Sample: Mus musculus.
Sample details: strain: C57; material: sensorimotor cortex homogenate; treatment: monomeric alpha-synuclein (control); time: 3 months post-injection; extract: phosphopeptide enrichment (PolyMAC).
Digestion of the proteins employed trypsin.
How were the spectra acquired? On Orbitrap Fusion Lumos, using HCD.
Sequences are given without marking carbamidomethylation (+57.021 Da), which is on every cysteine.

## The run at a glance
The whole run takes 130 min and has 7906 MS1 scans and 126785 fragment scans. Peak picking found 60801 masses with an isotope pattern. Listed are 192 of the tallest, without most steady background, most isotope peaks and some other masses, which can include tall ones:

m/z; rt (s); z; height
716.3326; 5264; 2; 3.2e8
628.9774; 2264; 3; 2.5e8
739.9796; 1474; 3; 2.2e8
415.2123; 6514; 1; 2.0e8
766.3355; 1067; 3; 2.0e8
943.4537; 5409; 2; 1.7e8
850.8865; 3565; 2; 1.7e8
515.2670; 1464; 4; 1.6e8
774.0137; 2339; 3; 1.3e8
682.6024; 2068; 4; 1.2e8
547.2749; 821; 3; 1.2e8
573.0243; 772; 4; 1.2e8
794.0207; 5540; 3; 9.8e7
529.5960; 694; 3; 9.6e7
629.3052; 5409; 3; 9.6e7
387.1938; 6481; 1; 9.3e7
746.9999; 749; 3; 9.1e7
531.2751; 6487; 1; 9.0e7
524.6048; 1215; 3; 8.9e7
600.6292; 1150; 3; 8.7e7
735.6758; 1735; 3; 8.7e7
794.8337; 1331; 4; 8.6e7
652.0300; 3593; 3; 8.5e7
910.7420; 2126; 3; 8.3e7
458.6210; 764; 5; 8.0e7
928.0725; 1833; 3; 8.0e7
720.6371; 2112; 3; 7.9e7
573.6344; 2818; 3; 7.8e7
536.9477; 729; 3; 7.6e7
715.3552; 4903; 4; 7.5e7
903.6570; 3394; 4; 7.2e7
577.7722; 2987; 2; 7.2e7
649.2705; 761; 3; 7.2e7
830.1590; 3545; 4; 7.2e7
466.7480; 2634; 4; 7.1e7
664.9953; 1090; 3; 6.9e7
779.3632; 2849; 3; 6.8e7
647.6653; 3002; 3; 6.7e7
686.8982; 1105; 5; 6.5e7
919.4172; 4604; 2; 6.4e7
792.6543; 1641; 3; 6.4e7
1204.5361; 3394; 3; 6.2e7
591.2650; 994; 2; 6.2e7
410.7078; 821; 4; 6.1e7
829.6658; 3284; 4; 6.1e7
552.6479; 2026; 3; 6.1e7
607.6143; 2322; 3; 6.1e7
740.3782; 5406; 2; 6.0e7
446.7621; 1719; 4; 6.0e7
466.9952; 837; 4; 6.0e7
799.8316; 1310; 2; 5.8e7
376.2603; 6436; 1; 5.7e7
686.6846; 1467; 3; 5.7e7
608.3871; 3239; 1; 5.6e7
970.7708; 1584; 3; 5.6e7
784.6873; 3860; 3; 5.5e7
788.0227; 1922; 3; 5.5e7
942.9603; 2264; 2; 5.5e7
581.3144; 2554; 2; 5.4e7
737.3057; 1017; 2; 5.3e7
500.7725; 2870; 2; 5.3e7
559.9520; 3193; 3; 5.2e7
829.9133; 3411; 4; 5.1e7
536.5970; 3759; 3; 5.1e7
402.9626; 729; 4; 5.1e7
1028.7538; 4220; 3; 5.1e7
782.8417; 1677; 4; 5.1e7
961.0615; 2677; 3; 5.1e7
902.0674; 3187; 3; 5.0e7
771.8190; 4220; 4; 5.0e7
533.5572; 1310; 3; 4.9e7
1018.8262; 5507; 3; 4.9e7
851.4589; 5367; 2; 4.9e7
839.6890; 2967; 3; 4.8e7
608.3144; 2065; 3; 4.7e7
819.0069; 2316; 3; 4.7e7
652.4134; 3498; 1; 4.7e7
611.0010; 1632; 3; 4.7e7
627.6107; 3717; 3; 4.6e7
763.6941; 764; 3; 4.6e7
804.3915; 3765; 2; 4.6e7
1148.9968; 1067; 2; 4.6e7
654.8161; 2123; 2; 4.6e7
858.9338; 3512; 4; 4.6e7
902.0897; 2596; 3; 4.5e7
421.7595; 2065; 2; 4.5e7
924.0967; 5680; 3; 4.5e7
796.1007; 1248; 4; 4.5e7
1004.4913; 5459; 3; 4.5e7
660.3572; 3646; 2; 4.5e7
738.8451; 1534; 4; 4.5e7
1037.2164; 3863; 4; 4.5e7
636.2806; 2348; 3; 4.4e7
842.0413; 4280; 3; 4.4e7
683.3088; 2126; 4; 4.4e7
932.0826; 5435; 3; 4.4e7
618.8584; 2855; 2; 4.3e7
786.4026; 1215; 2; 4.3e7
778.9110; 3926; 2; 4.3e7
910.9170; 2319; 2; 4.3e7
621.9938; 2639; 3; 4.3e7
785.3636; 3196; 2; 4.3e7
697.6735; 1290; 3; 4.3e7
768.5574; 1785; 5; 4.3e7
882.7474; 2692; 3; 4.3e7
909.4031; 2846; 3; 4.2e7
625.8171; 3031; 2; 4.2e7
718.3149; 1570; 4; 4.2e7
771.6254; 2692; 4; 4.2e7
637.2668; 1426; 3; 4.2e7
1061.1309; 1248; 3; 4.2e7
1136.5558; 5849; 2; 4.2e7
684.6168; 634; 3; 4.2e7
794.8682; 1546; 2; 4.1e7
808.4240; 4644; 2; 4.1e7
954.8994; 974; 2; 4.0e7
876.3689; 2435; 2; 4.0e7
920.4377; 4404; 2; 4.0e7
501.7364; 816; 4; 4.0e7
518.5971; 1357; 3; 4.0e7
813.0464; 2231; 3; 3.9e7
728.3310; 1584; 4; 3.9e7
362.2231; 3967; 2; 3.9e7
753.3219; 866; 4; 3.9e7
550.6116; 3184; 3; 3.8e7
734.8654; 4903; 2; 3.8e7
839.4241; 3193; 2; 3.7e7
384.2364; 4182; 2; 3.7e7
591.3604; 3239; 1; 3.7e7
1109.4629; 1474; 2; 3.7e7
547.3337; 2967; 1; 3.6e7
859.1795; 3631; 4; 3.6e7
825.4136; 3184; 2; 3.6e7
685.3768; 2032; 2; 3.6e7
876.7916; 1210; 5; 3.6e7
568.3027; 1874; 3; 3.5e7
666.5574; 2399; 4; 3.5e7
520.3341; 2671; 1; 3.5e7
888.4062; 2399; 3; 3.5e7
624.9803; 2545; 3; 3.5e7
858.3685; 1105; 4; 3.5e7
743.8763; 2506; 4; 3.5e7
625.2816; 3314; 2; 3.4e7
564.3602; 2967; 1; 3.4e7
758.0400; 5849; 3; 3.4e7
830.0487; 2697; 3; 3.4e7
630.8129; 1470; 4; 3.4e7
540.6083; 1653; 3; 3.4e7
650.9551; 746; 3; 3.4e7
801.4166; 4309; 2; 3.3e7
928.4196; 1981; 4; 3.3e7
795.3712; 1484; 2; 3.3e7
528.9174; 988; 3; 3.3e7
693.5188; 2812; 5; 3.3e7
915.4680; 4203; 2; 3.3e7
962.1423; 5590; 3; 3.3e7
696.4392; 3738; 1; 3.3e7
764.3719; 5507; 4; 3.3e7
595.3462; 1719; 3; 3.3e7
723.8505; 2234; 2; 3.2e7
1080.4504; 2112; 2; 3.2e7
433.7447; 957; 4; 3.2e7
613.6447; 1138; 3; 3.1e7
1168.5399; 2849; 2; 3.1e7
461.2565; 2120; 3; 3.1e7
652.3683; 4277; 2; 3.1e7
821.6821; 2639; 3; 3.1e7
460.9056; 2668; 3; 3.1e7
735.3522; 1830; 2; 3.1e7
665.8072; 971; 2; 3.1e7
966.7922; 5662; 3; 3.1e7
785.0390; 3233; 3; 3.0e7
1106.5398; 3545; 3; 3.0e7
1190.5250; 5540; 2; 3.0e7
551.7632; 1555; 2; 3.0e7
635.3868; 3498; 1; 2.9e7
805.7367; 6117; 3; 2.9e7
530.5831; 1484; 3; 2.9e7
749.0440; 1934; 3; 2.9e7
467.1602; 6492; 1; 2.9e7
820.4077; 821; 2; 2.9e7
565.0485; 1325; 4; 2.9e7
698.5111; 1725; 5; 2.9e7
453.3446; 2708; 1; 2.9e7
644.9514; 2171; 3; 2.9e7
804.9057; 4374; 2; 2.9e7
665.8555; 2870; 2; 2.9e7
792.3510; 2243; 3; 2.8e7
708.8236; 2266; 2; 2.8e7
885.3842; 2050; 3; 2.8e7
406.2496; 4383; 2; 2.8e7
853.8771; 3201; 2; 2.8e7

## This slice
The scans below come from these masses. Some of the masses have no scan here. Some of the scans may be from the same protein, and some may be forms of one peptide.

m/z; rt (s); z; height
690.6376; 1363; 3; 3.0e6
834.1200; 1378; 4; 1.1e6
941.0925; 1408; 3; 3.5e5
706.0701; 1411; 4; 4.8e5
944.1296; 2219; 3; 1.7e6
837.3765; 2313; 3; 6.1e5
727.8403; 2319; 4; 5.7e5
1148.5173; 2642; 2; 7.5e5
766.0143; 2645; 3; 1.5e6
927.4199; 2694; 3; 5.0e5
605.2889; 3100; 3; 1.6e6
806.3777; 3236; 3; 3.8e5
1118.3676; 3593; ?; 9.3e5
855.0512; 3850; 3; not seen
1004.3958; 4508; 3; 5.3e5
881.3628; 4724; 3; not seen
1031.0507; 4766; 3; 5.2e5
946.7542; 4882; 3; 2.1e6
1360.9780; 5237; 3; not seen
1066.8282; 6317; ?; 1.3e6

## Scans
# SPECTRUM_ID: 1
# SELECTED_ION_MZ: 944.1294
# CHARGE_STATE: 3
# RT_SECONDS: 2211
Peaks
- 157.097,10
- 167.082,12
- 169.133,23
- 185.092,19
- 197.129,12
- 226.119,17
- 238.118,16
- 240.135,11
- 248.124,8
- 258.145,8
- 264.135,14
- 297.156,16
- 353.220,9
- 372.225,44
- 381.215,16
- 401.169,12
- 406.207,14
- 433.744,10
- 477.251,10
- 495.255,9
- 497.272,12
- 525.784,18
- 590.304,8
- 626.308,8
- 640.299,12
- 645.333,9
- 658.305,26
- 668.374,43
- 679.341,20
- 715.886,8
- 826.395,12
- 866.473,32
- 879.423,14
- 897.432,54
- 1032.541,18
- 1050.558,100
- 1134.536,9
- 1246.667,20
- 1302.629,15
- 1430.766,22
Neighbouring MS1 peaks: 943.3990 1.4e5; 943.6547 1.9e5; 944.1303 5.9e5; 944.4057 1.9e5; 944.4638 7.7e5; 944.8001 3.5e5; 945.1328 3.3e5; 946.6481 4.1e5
Matched peaks: y3 +PQK 372.225, y6 +PAQ 668.374, y8 +PT 866.473, y8^2 433.744, y10 +PS 1050.558, y10^2 525.784, y14 1430.766, y14^2 715.886, b4 401.169, b6 +KE 658.305, b8 +PA 826.395, b9 +A 897.432, y2-NH3 258.145, y10-H2O 1032.541, b6-H2O 640.299, b9-H2O 879.423, b12-H3PO4 1134.536, b14-H3PO4 1302.629, int PS-CO 157.097, int PS-H2O 167.082, int PV-CO 169.133, int PS 185.092, int PV 197.129, int QP 226.119, int PAA 240.135, int PAQ 297.156, int PSPV 381.215, int PTPAQ 495.255
Potential peptides:
1. AAEEKEPAAPAS(+79.97)PAPSPVPSPTPAQPQK (0.90)
From: MAP7 domain-containing protein 1 (Map7d1, A2AJI0)

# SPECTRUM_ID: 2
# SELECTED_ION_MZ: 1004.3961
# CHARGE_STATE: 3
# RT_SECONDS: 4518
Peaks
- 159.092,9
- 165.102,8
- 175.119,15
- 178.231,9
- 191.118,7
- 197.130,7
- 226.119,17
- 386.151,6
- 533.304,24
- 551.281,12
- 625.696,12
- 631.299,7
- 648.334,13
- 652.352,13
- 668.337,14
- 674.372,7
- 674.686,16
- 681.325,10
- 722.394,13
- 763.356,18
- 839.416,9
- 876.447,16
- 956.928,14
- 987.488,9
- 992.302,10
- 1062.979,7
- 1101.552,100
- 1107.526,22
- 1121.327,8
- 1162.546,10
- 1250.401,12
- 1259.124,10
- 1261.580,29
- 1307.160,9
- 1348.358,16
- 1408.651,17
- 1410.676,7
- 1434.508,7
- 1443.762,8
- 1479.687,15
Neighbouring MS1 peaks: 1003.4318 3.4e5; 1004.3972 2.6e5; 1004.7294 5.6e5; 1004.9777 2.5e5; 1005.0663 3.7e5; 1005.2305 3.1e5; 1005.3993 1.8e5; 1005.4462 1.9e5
Matched peaks: y1 +R 175.119, y5 533.304, y6 +D 648.334, y7 +D 763.356, y8 +L 876.447, y10 +PQ 1101.552, y10^2 551.281, y11 +C 1261.580, y11^2 631.299, y12 +F 1408.651, y13 +A 1479.687, b11 1348.358, b11^2 674.686, b9-H3PO4 992.302, b10-H3PO4 1121.327, b11-H3PO4^2 625.696, b13-H3PO4 1434.508, int PQ 226.119, int CPQ 386.151
Potential peptides:
1. ATDS(+79.97)HS(+79.97)DSEEELAAFCPQLDDSTVAR (0.20)
2. ATDS(+79.97)HSDS(+79.97)EEELAAFCPQLDDSTVAR (0.15)
3. ATDSHS(+79.97)DS(+79.97)EEELAAFCPQLDDSTVAR (0.15)
4. AT(+79.97)DSHS(+79.97)DSEEELAAFCPQLDDSTVAR (0.15)
5. another sequence or form (0.35)
The fragments leave the site open.
From: Reticulophagy regulator 3 (Retreg3, Q9CQV4), if the peptide is right

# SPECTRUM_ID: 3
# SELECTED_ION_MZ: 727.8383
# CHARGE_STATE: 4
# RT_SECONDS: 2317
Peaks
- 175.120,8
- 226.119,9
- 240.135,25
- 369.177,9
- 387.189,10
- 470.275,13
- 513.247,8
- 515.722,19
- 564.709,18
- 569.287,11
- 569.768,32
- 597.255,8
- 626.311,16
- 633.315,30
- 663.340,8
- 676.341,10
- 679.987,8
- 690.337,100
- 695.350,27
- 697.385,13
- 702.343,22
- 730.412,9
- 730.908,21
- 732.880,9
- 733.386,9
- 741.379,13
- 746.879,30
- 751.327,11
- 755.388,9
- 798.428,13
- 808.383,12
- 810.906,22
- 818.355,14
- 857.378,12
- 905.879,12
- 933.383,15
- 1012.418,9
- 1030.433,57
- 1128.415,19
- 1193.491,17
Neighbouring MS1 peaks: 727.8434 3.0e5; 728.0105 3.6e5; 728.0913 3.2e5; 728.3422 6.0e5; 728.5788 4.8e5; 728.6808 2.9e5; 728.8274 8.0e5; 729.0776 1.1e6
Matched peaks: y6 697.385, y7 +T 798.428, b3 +EKE 387.189, b2-H2O 240.135, b3-H2O 369.177
Potential peptides:
1. EKEPTKPLES(+79.97)PTS(+79.97)PVSNETTSSFKK (0.25)
2. EKEPTKPLES(+79.97)PTSPVS(+79.97)NETTSSFKK (0.10)
3. EKEPTKPLESPTS(+79.97)PVS(+79.97)NETTSSFKK (0.05)
4. another sequence or form (0.60)
The fragments leave the site open.
From: A-kinase anchor protein 12 (Akap12, Q9WTQ5), if the peptide is right

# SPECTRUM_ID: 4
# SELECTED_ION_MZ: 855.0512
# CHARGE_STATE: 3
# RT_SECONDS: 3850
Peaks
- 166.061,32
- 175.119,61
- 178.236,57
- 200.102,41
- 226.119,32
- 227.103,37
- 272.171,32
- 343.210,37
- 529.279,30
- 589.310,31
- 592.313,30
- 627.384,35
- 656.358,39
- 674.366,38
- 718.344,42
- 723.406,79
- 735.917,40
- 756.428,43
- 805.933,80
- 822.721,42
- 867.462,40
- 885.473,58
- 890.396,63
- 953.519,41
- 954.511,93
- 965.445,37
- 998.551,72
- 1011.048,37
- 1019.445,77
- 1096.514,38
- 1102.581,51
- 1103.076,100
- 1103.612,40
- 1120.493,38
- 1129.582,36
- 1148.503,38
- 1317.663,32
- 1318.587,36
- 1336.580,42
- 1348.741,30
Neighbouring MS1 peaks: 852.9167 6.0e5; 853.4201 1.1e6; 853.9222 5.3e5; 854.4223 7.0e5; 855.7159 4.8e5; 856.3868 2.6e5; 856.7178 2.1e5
Matched peaks: y9 1096.514, b5 589.310, b6 +E 718.344, b8 +GD 890.396, b9 +E 1019.445, b10 +E 1148.503, b12 +ST 1336.580, y6-H3PO4 627.384, y7-H3PO4 756.428, y8-H3PO4 885.473, y8-H2O 965.445, y9-H3PO4 998.551, y10-H3PO4 1129.582, y12-H3PO4 1317.663, a10 1120.493
Potential peptides:
1. DRFGLEGDEESTMLEESVS(+79.97)PKK (0.75)
2. DRFGLEGDEESTMLEES(+79.97)VSPKK (0.15)
The fragments leave the site open.
From: Talin-2 (Tln2, Q71LX4)

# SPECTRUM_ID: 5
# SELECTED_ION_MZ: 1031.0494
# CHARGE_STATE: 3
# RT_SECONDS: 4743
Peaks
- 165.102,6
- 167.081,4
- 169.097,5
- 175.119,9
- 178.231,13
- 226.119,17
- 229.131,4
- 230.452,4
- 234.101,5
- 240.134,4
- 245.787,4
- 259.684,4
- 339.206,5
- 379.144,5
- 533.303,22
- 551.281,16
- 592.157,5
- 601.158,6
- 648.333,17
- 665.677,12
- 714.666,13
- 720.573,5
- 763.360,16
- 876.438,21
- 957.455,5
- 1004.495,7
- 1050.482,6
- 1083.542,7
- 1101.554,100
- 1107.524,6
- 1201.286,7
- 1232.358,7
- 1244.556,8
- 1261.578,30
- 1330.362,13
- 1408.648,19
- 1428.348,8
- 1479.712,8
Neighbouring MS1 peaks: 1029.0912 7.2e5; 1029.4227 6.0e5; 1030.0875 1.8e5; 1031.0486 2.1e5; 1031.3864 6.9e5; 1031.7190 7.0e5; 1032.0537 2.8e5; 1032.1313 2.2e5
Matched peaks: y1 +R 175.119, y5 533.303, y6 +D 648.333, y7 +D 763.360, y8 +L 876.438, y9 +Q 1004.495, y10 +P 1101.554, y10^2 551.281, y11 +C 1261.578, y12 +F 1408.648, y13 +A 1479.712, b11 1428.348, b11^2 714.666, y2-NH3 229.131, y10-H2O 1083.542, y11-NH3 1244.556, b10-H3PO4^2 601.158, b11-H3PO4 1330.362, b11-H3PO4^2 665.677, int PQ 226.119, int PQL 339.206, int AFC 379.144
Potential peptides:
1. ATDS(+79.97)HS(+79.97)DS(+79.97)EEELAAFCPQLDDSTVAR (0.30)
2. AT(+79.97)DS(+79.97)HS(+79.97)DSEEELAAFCPQLDDSTVAR (0.20)
3. AT(+79.97)DSHS(+79.97)DS(+79.97)EEELAAFCPQLDDSTVAR (0.20)
4. AT(+79.97)DS(+79.97)HSDS(+79.97)EEELAAFCPQLDDSTVAR (0.20)
The fragments leave the site open.
From: Reticulophagy regulator 3 (Retreg3, Q9CQV4)

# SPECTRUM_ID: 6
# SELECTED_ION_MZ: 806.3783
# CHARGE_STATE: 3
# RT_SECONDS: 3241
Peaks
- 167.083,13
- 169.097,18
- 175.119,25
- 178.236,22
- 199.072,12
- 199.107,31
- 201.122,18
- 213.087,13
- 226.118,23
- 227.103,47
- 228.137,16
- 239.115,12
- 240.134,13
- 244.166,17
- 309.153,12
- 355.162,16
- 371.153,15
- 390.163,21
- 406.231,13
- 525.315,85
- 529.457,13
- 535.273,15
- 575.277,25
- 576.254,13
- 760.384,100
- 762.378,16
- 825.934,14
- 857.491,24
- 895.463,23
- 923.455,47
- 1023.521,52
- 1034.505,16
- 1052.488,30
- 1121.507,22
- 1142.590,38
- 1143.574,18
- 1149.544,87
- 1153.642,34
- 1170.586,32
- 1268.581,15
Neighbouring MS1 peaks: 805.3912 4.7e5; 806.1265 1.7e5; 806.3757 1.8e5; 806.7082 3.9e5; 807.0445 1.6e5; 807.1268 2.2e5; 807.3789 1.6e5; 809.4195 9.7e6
Matched peaks: y4 406.231, y5 +E 535.273, y7 +PQ 760.384, y8 +Y 923.455, y9 +E 1052.488, y10 +P 1149.544, y10^2 575.277, b10 1121.507, b11 +F 1268.581, b5-H3PO4 525.315, b9-H3PO4 895.463, b10-H3PO4 1023.521, b11-H3PO4 1170.586, int PE-CO 199.107, int TV 201.122, int PQ 226.118, int PE 227.103, int PQE 355.162
Potential peptides:
1. RTVS(+79.97)VPSEGQFPEYPQEGTTK (0.70)
2. RT(+79.97)VSVPSEGQFPEYPQEGTTK (0.15)
3. RTVSVPS(+79.97)EGQFPEYPQEGTTK (0.05)
The fragments leave the site open.
From: RAS protein activator like 2 (Rasal2, E9PW37)

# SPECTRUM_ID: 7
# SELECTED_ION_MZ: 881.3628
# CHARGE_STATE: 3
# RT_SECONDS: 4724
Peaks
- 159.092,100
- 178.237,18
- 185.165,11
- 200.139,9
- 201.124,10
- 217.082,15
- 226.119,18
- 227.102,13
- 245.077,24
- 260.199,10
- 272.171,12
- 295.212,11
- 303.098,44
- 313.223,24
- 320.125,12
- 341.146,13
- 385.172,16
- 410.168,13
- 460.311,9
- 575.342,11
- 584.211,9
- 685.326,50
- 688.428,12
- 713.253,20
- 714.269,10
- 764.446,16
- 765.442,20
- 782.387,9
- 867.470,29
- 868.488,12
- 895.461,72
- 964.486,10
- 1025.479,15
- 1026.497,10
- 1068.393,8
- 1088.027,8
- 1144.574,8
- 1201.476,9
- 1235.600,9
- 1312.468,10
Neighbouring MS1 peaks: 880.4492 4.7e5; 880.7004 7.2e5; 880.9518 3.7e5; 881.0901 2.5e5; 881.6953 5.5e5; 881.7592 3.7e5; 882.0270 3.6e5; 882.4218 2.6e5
Matched peaks: y2 +WD 320.125, b6 685.326, b7 +P 782.387, b8 +L 895.461, b11 +PQD 1235.600, a8 867.470, int PQD 341.146, imm W 159.092
Potential peptides:
1. LGNREDPLPQDS(+79.97)FEGVDEDEWD (0.20)
2. DLS(+79.97)IEEQSECTQDFYQNVAER with an M+1 precursor (0.10)
3. DLSIEEQSECT(+79.97)QDFYQNVAER with an M+1 precursor (0.10)
4. DLSIEEQSECTQDFY(+79.97)QNVAER with an M+1 precursor (0.05)
5. another sequence or form (0.55)
From: Coronin-7 (Coro7, Q9D2V7), if the peptide is right

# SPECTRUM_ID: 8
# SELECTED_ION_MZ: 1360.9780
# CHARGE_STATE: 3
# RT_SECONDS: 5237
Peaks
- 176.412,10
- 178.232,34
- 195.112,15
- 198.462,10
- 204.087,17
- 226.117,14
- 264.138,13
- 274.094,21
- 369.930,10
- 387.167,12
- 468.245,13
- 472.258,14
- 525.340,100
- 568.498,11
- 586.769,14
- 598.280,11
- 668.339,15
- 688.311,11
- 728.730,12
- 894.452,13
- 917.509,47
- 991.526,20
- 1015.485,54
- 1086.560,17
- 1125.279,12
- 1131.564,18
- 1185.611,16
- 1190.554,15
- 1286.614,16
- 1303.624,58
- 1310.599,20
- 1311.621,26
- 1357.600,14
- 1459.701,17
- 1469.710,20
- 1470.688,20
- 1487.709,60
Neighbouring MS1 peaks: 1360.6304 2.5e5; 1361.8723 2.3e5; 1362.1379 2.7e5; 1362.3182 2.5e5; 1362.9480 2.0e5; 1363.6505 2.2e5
Matched peaks: y5 525.340, y9 1015.485, b4 468.245, b12 1303.624, b14 +PS 1487.709, y9-H3PO4 917.509, y12-H2O 1310.599, b14-H2O 1469.710, b14-NH3 1470.688, int PP 195.112, int PQ 226.117, int PMSA 387.167
Potential peptides:
1. IPQEPRPSPEGDPSPPPPPT(+79.97)PMSALVPDTPPDT(+79.97)PPALK with an M+1 precursor (0.30)
2. IPQEPRPSPEGDPSPPPPPTPMSALVPDT(+79.97)PPDT(+79.97)PPALK with an M+1 precursor (0.15)
3. IPQEPRPSPEGDPSPPPPPTPMS(+79.97)ALVPDTPPDT(+79.97)PPALK with an M+1 precursor (0.10)
4. another sequence or form (0.45)
The fragments leave the site open.
From: MAP7 domain-containing protein 1 (Map7d1, A2AJI0), if the peptide is right

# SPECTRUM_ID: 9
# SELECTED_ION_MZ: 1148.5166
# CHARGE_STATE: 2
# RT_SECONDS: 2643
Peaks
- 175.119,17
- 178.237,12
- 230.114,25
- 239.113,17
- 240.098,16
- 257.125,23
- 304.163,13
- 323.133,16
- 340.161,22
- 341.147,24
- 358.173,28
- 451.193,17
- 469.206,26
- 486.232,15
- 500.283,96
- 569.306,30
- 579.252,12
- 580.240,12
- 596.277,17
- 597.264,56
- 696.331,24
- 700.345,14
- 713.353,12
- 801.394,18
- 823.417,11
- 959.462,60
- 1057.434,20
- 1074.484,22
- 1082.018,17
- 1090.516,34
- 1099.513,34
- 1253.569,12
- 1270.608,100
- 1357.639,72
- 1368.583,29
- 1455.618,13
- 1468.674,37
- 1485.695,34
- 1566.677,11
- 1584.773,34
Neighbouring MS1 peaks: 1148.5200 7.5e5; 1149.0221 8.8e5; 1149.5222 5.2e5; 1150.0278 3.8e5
Matched peaks: y1 +R 175.119, y2 +E 304.163, y4 +PV 500.283, y9 1057.434, y12 +PVD 1368.583, y13 +S 1455.618, b2 +QQ 257.125, b3 +T 358.173, b4 +Q 486.232, b6 +QV 713.353, y5-H3PO4 569.306, y6-H3PO4 700.345, y7-H3PO4 801.394, y9-H3PO4 959.462, y10-H3PO4 1074.484, y12-H3PO4 1270.608, y13-H3PO4 1357.639, y14-H3PO4 1485.695, y15-H3PO4 1584.773, b2-H2O 239.113, b2-NH3 240.098, b3-H2O 340.161, b3-NH3 341.147, b4-NH3 469.206, b5-H2O 596.277, b5-NH3 597.264, b6-NH3 696.331, b7-H2O 823.417, precursor-H3PO4^2 1099.513, int QT 230.114
Potential peptides:
1. QQTQQVQSPVDSATMS(+79.97)PVER (0.99)
From: RAS protein activator like 2 (Rasal2, E9PW37)

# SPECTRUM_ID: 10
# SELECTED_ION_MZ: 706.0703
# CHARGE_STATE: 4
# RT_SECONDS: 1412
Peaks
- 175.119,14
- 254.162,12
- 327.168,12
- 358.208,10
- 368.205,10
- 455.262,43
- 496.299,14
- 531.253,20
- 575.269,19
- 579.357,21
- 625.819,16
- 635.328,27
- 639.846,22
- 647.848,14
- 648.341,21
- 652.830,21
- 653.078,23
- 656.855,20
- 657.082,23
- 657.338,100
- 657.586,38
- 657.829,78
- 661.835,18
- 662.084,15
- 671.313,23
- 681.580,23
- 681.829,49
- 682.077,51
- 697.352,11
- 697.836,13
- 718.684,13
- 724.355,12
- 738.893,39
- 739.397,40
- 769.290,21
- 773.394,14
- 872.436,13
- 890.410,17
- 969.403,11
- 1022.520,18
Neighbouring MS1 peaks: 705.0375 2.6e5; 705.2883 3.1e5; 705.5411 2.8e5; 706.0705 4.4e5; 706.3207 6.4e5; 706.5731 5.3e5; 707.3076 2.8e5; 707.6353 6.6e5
Matched peaks: y3 +PNK 358.208, y4 +P 455.262, y13^2 738.893, b2 +RP 254.162, b3 +N 368.205, b4 +K 496.299, precursor-H3PO4^4 681.580, precursor-H3PO4^4 M+1 681.829, precursor-H3PO4^4 M+2 682.077, y13^2 M+1 739.397
Potential peptides:
1. RPNKQEES(+79.97)ES(+79.97)PVDRPLTENPPNK (0.85)
2. another sequence or form (0.15)
From: SRSF protein kinase 1 (Srpk1, O70551)

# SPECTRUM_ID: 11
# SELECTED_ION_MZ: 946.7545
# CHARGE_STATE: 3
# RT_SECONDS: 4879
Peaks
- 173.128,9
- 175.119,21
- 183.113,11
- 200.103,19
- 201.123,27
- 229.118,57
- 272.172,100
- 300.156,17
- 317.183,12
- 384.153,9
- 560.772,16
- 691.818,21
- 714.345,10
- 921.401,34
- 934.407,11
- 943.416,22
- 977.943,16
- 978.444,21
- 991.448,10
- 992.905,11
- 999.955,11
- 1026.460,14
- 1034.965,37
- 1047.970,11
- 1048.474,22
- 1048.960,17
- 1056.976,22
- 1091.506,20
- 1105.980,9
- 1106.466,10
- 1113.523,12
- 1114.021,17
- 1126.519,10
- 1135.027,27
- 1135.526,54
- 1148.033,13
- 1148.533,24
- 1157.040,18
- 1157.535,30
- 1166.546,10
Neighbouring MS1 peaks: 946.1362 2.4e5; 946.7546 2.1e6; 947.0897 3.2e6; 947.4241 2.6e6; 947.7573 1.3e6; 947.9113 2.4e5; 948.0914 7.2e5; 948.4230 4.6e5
Matched peaks: y1 +R 175.119, y2 +P 272.172, y17^2 1048.960, y18^2 +N 1105.980, b2 +LD 229.118, b3 +A 300.156, y7-H3PO4 714.345, y16-H3PO4^2 943.416, y17-H3PO4^2 999.955, y18-H3PO4^2 1056.976, y19-H3PO4^2 1113.523, y20-H3PO4^2 1157.040, b18-H2O^2 1048.474, a2 201.123, int AQ 200.103, y19-H3PO4^2 M+1 1114.021, y20-H3PO4^2 M+1 1157.535
Potential peptides:
1. LDAQSLNLSQEDFDRYMSGQTS(+79.97)PR (0.70)
2. LDAQSLNLSQEDFDRYMS(+79.97)GQTSPR (0.10)
3. another sequence or form (0.20)
The fragments leave the site open.
From: Rab5 GDP/GTP exchange factor (Rabgef1, Q9JM13)

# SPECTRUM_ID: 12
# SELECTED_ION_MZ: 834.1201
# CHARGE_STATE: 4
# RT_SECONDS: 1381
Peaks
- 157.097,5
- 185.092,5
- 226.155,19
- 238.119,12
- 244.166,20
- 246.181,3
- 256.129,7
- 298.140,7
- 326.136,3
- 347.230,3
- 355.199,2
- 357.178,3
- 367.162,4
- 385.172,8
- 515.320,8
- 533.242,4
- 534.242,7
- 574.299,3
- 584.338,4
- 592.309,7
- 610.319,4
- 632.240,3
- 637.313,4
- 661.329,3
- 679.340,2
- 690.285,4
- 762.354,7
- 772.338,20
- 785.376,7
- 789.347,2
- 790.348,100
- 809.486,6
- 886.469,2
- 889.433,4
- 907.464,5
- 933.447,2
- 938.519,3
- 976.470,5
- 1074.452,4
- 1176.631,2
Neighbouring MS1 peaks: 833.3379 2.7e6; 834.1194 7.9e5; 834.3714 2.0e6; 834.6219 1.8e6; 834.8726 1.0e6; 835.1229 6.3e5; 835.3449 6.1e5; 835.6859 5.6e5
Matched peaks: -
Potential peptides: unknown

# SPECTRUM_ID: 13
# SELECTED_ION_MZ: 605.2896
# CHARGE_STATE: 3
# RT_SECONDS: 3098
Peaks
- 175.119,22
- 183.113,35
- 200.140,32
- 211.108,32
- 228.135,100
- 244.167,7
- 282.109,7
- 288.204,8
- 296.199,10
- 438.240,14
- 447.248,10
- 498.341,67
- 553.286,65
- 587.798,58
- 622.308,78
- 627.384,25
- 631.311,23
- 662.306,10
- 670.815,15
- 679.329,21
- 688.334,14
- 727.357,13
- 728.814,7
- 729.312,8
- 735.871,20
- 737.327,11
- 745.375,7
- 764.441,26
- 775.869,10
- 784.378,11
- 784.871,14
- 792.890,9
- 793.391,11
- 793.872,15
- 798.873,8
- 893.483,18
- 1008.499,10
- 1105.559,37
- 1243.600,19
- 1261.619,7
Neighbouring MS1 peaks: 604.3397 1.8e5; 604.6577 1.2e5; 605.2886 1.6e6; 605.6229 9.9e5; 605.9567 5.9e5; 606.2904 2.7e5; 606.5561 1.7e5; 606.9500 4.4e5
Matched peaks: y1 +R 175.119, y2 +L 288.204, y4 +PL 498.341, y5 +E 627.384, y6 +H 764.441, y7 +E 893.483, y7^2 447.248, y9 +PD 1105.559, y9^2 553.286, y12^2 +NSS(+79.97) 737.327, y13^2 +I 793.872, b2 +LN 228.135, y10-H3PO4^2 587.798, y11-H3PO4 1261.619, y11-H3PO4^2 631.311, y12-H3PO4^2 688.334, y12-NH3^2 728.814, b2-NH3 211.108, b4-NH3 438.240, a2 200.140, y12-NH3^2 M+1 729.312
Potential peptides:
1. LNINSS(+79.97)PDEHEPLLR (0.98)
From: Bone morphogenetic protein receptor type-2 (Bmpr2, O35607)

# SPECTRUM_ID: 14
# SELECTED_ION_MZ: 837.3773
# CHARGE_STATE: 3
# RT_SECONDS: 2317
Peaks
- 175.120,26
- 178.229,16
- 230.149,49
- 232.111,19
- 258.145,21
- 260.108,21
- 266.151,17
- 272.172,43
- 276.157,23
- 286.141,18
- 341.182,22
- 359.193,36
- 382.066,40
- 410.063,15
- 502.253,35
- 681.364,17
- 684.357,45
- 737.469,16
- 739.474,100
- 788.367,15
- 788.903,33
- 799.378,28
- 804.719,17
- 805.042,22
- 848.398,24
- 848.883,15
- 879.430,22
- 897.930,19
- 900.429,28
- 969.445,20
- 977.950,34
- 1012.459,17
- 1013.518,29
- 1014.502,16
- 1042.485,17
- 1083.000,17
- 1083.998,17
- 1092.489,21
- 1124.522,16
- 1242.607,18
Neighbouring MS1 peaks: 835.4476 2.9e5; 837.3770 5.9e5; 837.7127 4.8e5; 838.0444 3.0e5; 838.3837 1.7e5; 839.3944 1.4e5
Matched peaks: y2 +EK 276.157, y4 +PE 502.253, b2 +TK 230.149, b3 +E 359.193, y2-H2O 258.145, y5-H3PO4^2 286.141, y6-H3PO4 684.357, y7-H3PO4 799.378, y9-H3PO4 1013.518, y11-H3PO4 1242.607, y16-H3PO4^2 848.398, y17-H3PO4^2 897.930, y18-H3PO4^2 977.950, b3-H2O 341.182, b9-H2O 900.429, precursor-H3PO4^3 804.719, int VC-CO 232.111, int VC 260.108
Potential peptides:
1. TKEVCVSGGDHTQLTDLS(+79.97)PEEK (0.99)
From: A-kinase anchor protein 12 (Akap12, Q9WTQ5)

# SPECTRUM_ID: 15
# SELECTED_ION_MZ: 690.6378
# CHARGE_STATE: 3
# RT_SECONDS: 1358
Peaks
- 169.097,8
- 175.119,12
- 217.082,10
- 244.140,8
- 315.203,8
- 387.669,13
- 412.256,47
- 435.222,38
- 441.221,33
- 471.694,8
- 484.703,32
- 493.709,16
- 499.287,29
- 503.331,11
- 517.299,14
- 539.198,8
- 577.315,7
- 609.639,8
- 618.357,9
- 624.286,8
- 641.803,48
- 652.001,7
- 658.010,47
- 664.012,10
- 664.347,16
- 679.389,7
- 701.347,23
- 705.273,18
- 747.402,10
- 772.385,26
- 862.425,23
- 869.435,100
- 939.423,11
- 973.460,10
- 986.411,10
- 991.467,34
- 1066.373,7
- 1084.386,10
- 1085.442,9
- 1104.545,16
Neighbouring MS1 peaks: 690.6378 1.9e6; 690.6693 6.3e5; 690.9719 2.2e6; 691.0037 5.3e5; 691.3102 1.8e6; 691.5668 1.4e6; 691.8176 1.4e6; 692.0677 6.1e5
Matched peaks: y3 +PAK 315.203, y4 +P 412.256, y5 +S 499.287, y7 +SD 701.347, y8 +A 772.385, y9 +P 869.435, y9^2 435.222, b2 +RS 244.140, b4 +S(+79.97)Q 539.198, b4-H3PO4 441.221, b6-H3PO4 705.273, b9-H2O 1084.386, int PA 169.097
Potential peptides:
1. RSS(+79.97)QPS(+79.97)PTTVPASDSPPAK (0.80)
2. RS(+79.97)SQPS(+79.97)PTTVPASDSPPAK (0.15)
The fragments leave the site open.
From: MAP7 domain-containing protein 1 (Map7d1, A2AJI0)

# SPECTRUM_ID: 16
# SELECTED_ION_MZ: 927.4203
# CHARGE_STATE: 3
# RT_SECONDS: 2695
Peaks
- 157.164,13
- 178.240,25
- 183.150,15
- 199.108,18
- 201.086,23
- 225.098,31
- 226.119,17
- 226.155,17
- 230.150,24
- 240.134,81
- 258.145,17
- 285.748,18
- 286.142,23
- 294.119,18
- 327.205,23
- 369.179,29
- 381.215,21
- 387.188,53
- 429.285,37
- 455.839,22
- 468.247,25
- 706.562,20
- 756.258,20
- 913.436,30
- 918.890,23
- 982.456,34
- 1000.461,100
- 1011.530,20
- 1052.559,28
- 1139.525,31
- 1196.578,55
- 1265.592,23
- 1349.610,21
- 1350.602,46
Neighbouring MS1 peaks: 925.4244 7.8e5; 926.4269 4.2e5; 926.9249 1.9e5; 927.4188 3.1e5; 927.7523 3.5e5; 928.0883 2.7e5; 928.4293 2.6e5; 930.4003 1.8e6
Matched peaks: y3 +SFK 381.215, y4 +S 468.247, y8 913.436, y9 +S 1000.461, y11 +PV 1196.578, b2 +EK 258.145, b3 +E 387.188, b9 1052.559, y9-H2O 982.456, y12-H3PO4 1265.592, b2-H2O 240.134, b3-H2O 369.179, a2 230.150, int PT 199.108, int KP 226.155, int PTK 327.205
Potential peptides:
1. EKEPTKPLES(+79.97)PTS(+79.97)PVSNETTSSFK (0.80)
2. another sequence or form (0.20)
From: A-kinase anchor protein 12 (Akap12, Q9WTQ5), if the peptide is right

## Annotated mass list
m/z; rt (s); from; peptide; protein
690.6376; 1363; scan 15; RSS(+79.97)QPS(+79.97)PTTVPASDSPPAK (site uncertain); Map7d1
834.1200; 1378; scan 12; not assigned; -
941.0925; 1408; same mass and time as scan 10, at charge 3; RPNKQEES(+79.97)ES(+79.97)PVDRPLTENPPNK; Srpk1
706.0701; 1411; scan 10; RPNKQEES(+79.97)ES(+79.97)PVDRPLTENPPNK; Srpk1
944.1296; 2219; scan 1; AAEEKEPAAPAS(+79.97)PAPSPVPSPTPAQPQK; Map7d1
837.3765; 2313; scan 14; TKEVCVSGGDHTQLTDLS(+79.97)PEEK; Akap12
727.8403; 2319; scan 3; EKEPTKPLES(+79.97)PTS(+79.97)PVSNETTSSFKK (only a guess); Akap12, if the peptide is right
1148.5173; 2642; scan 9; QQTQQVQSPVDSATMS(+79.97)PVER; Rasal2
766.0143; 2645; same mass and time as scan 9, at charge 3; QQTQQVQSPVDSATMS(+79.97)PVER; Rasal2
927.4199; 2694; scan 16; EKEPTKPLES(+79.97)PTS(+79.97)PVSNETTSSFK (uncertain); Akap12, if the peptide is right
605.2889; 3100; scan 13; LNINSS(+79.97)PDEHEPLLR; Bmpr2
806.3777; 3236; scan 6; RTVS(+79.97)VPSEGQFPEYPQEGTTK (site uncertain); Rasal2
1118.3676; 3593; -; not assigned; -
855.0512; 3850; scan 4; DRFGLEGDEESTMLEESVS(+79.97)PKK (site uncertain); Tln2
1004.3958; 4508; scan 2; ATDS(+79.97)HS(+79.97)DSEEELAAFCPQLDDSTVAR (only a guess); Retreg3, if the peptide is right
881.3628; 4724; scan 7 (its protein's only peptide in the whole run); LGNREDPLPQDS(+79.97)FEGVDEDEWD (only a guess); Coro7, if the peptide is right (rests on one peptide)
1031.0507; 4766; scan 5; ATDS(+79.97)HS(+79.97)DS(+79.97)EEELAAFCPQLDDSTVAR (site uncertain); Retreg3
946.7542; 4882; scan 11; LDAQSLNLSQEDFDRYMSGQTS(+79.97)PR (site uncertain); Rabgef1
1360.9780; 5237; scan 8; IPQEPRPSPEGDPSPPPPPT(+79.97)PMSALVPDTPPDT(+79.97)PPALK with an M+1 precursor (only a guess); Map7d1, if the peptide is right
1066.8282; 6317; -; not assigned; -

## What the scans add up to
- Scans 1 and 15: 2 peptides of MAP7 domain-containing protein 1 (Map7d1, A2AJI0). These scans cover residues 113-131 and 533-560 of its 846 residues. Scan 8 may belong here too.
- Scans 6 and 9: 2 peptides of RAS protein activator like 2 (Rasal2, E9PW37). These scans cover residues 130-150 and 1086-1105 of its 1286 residues.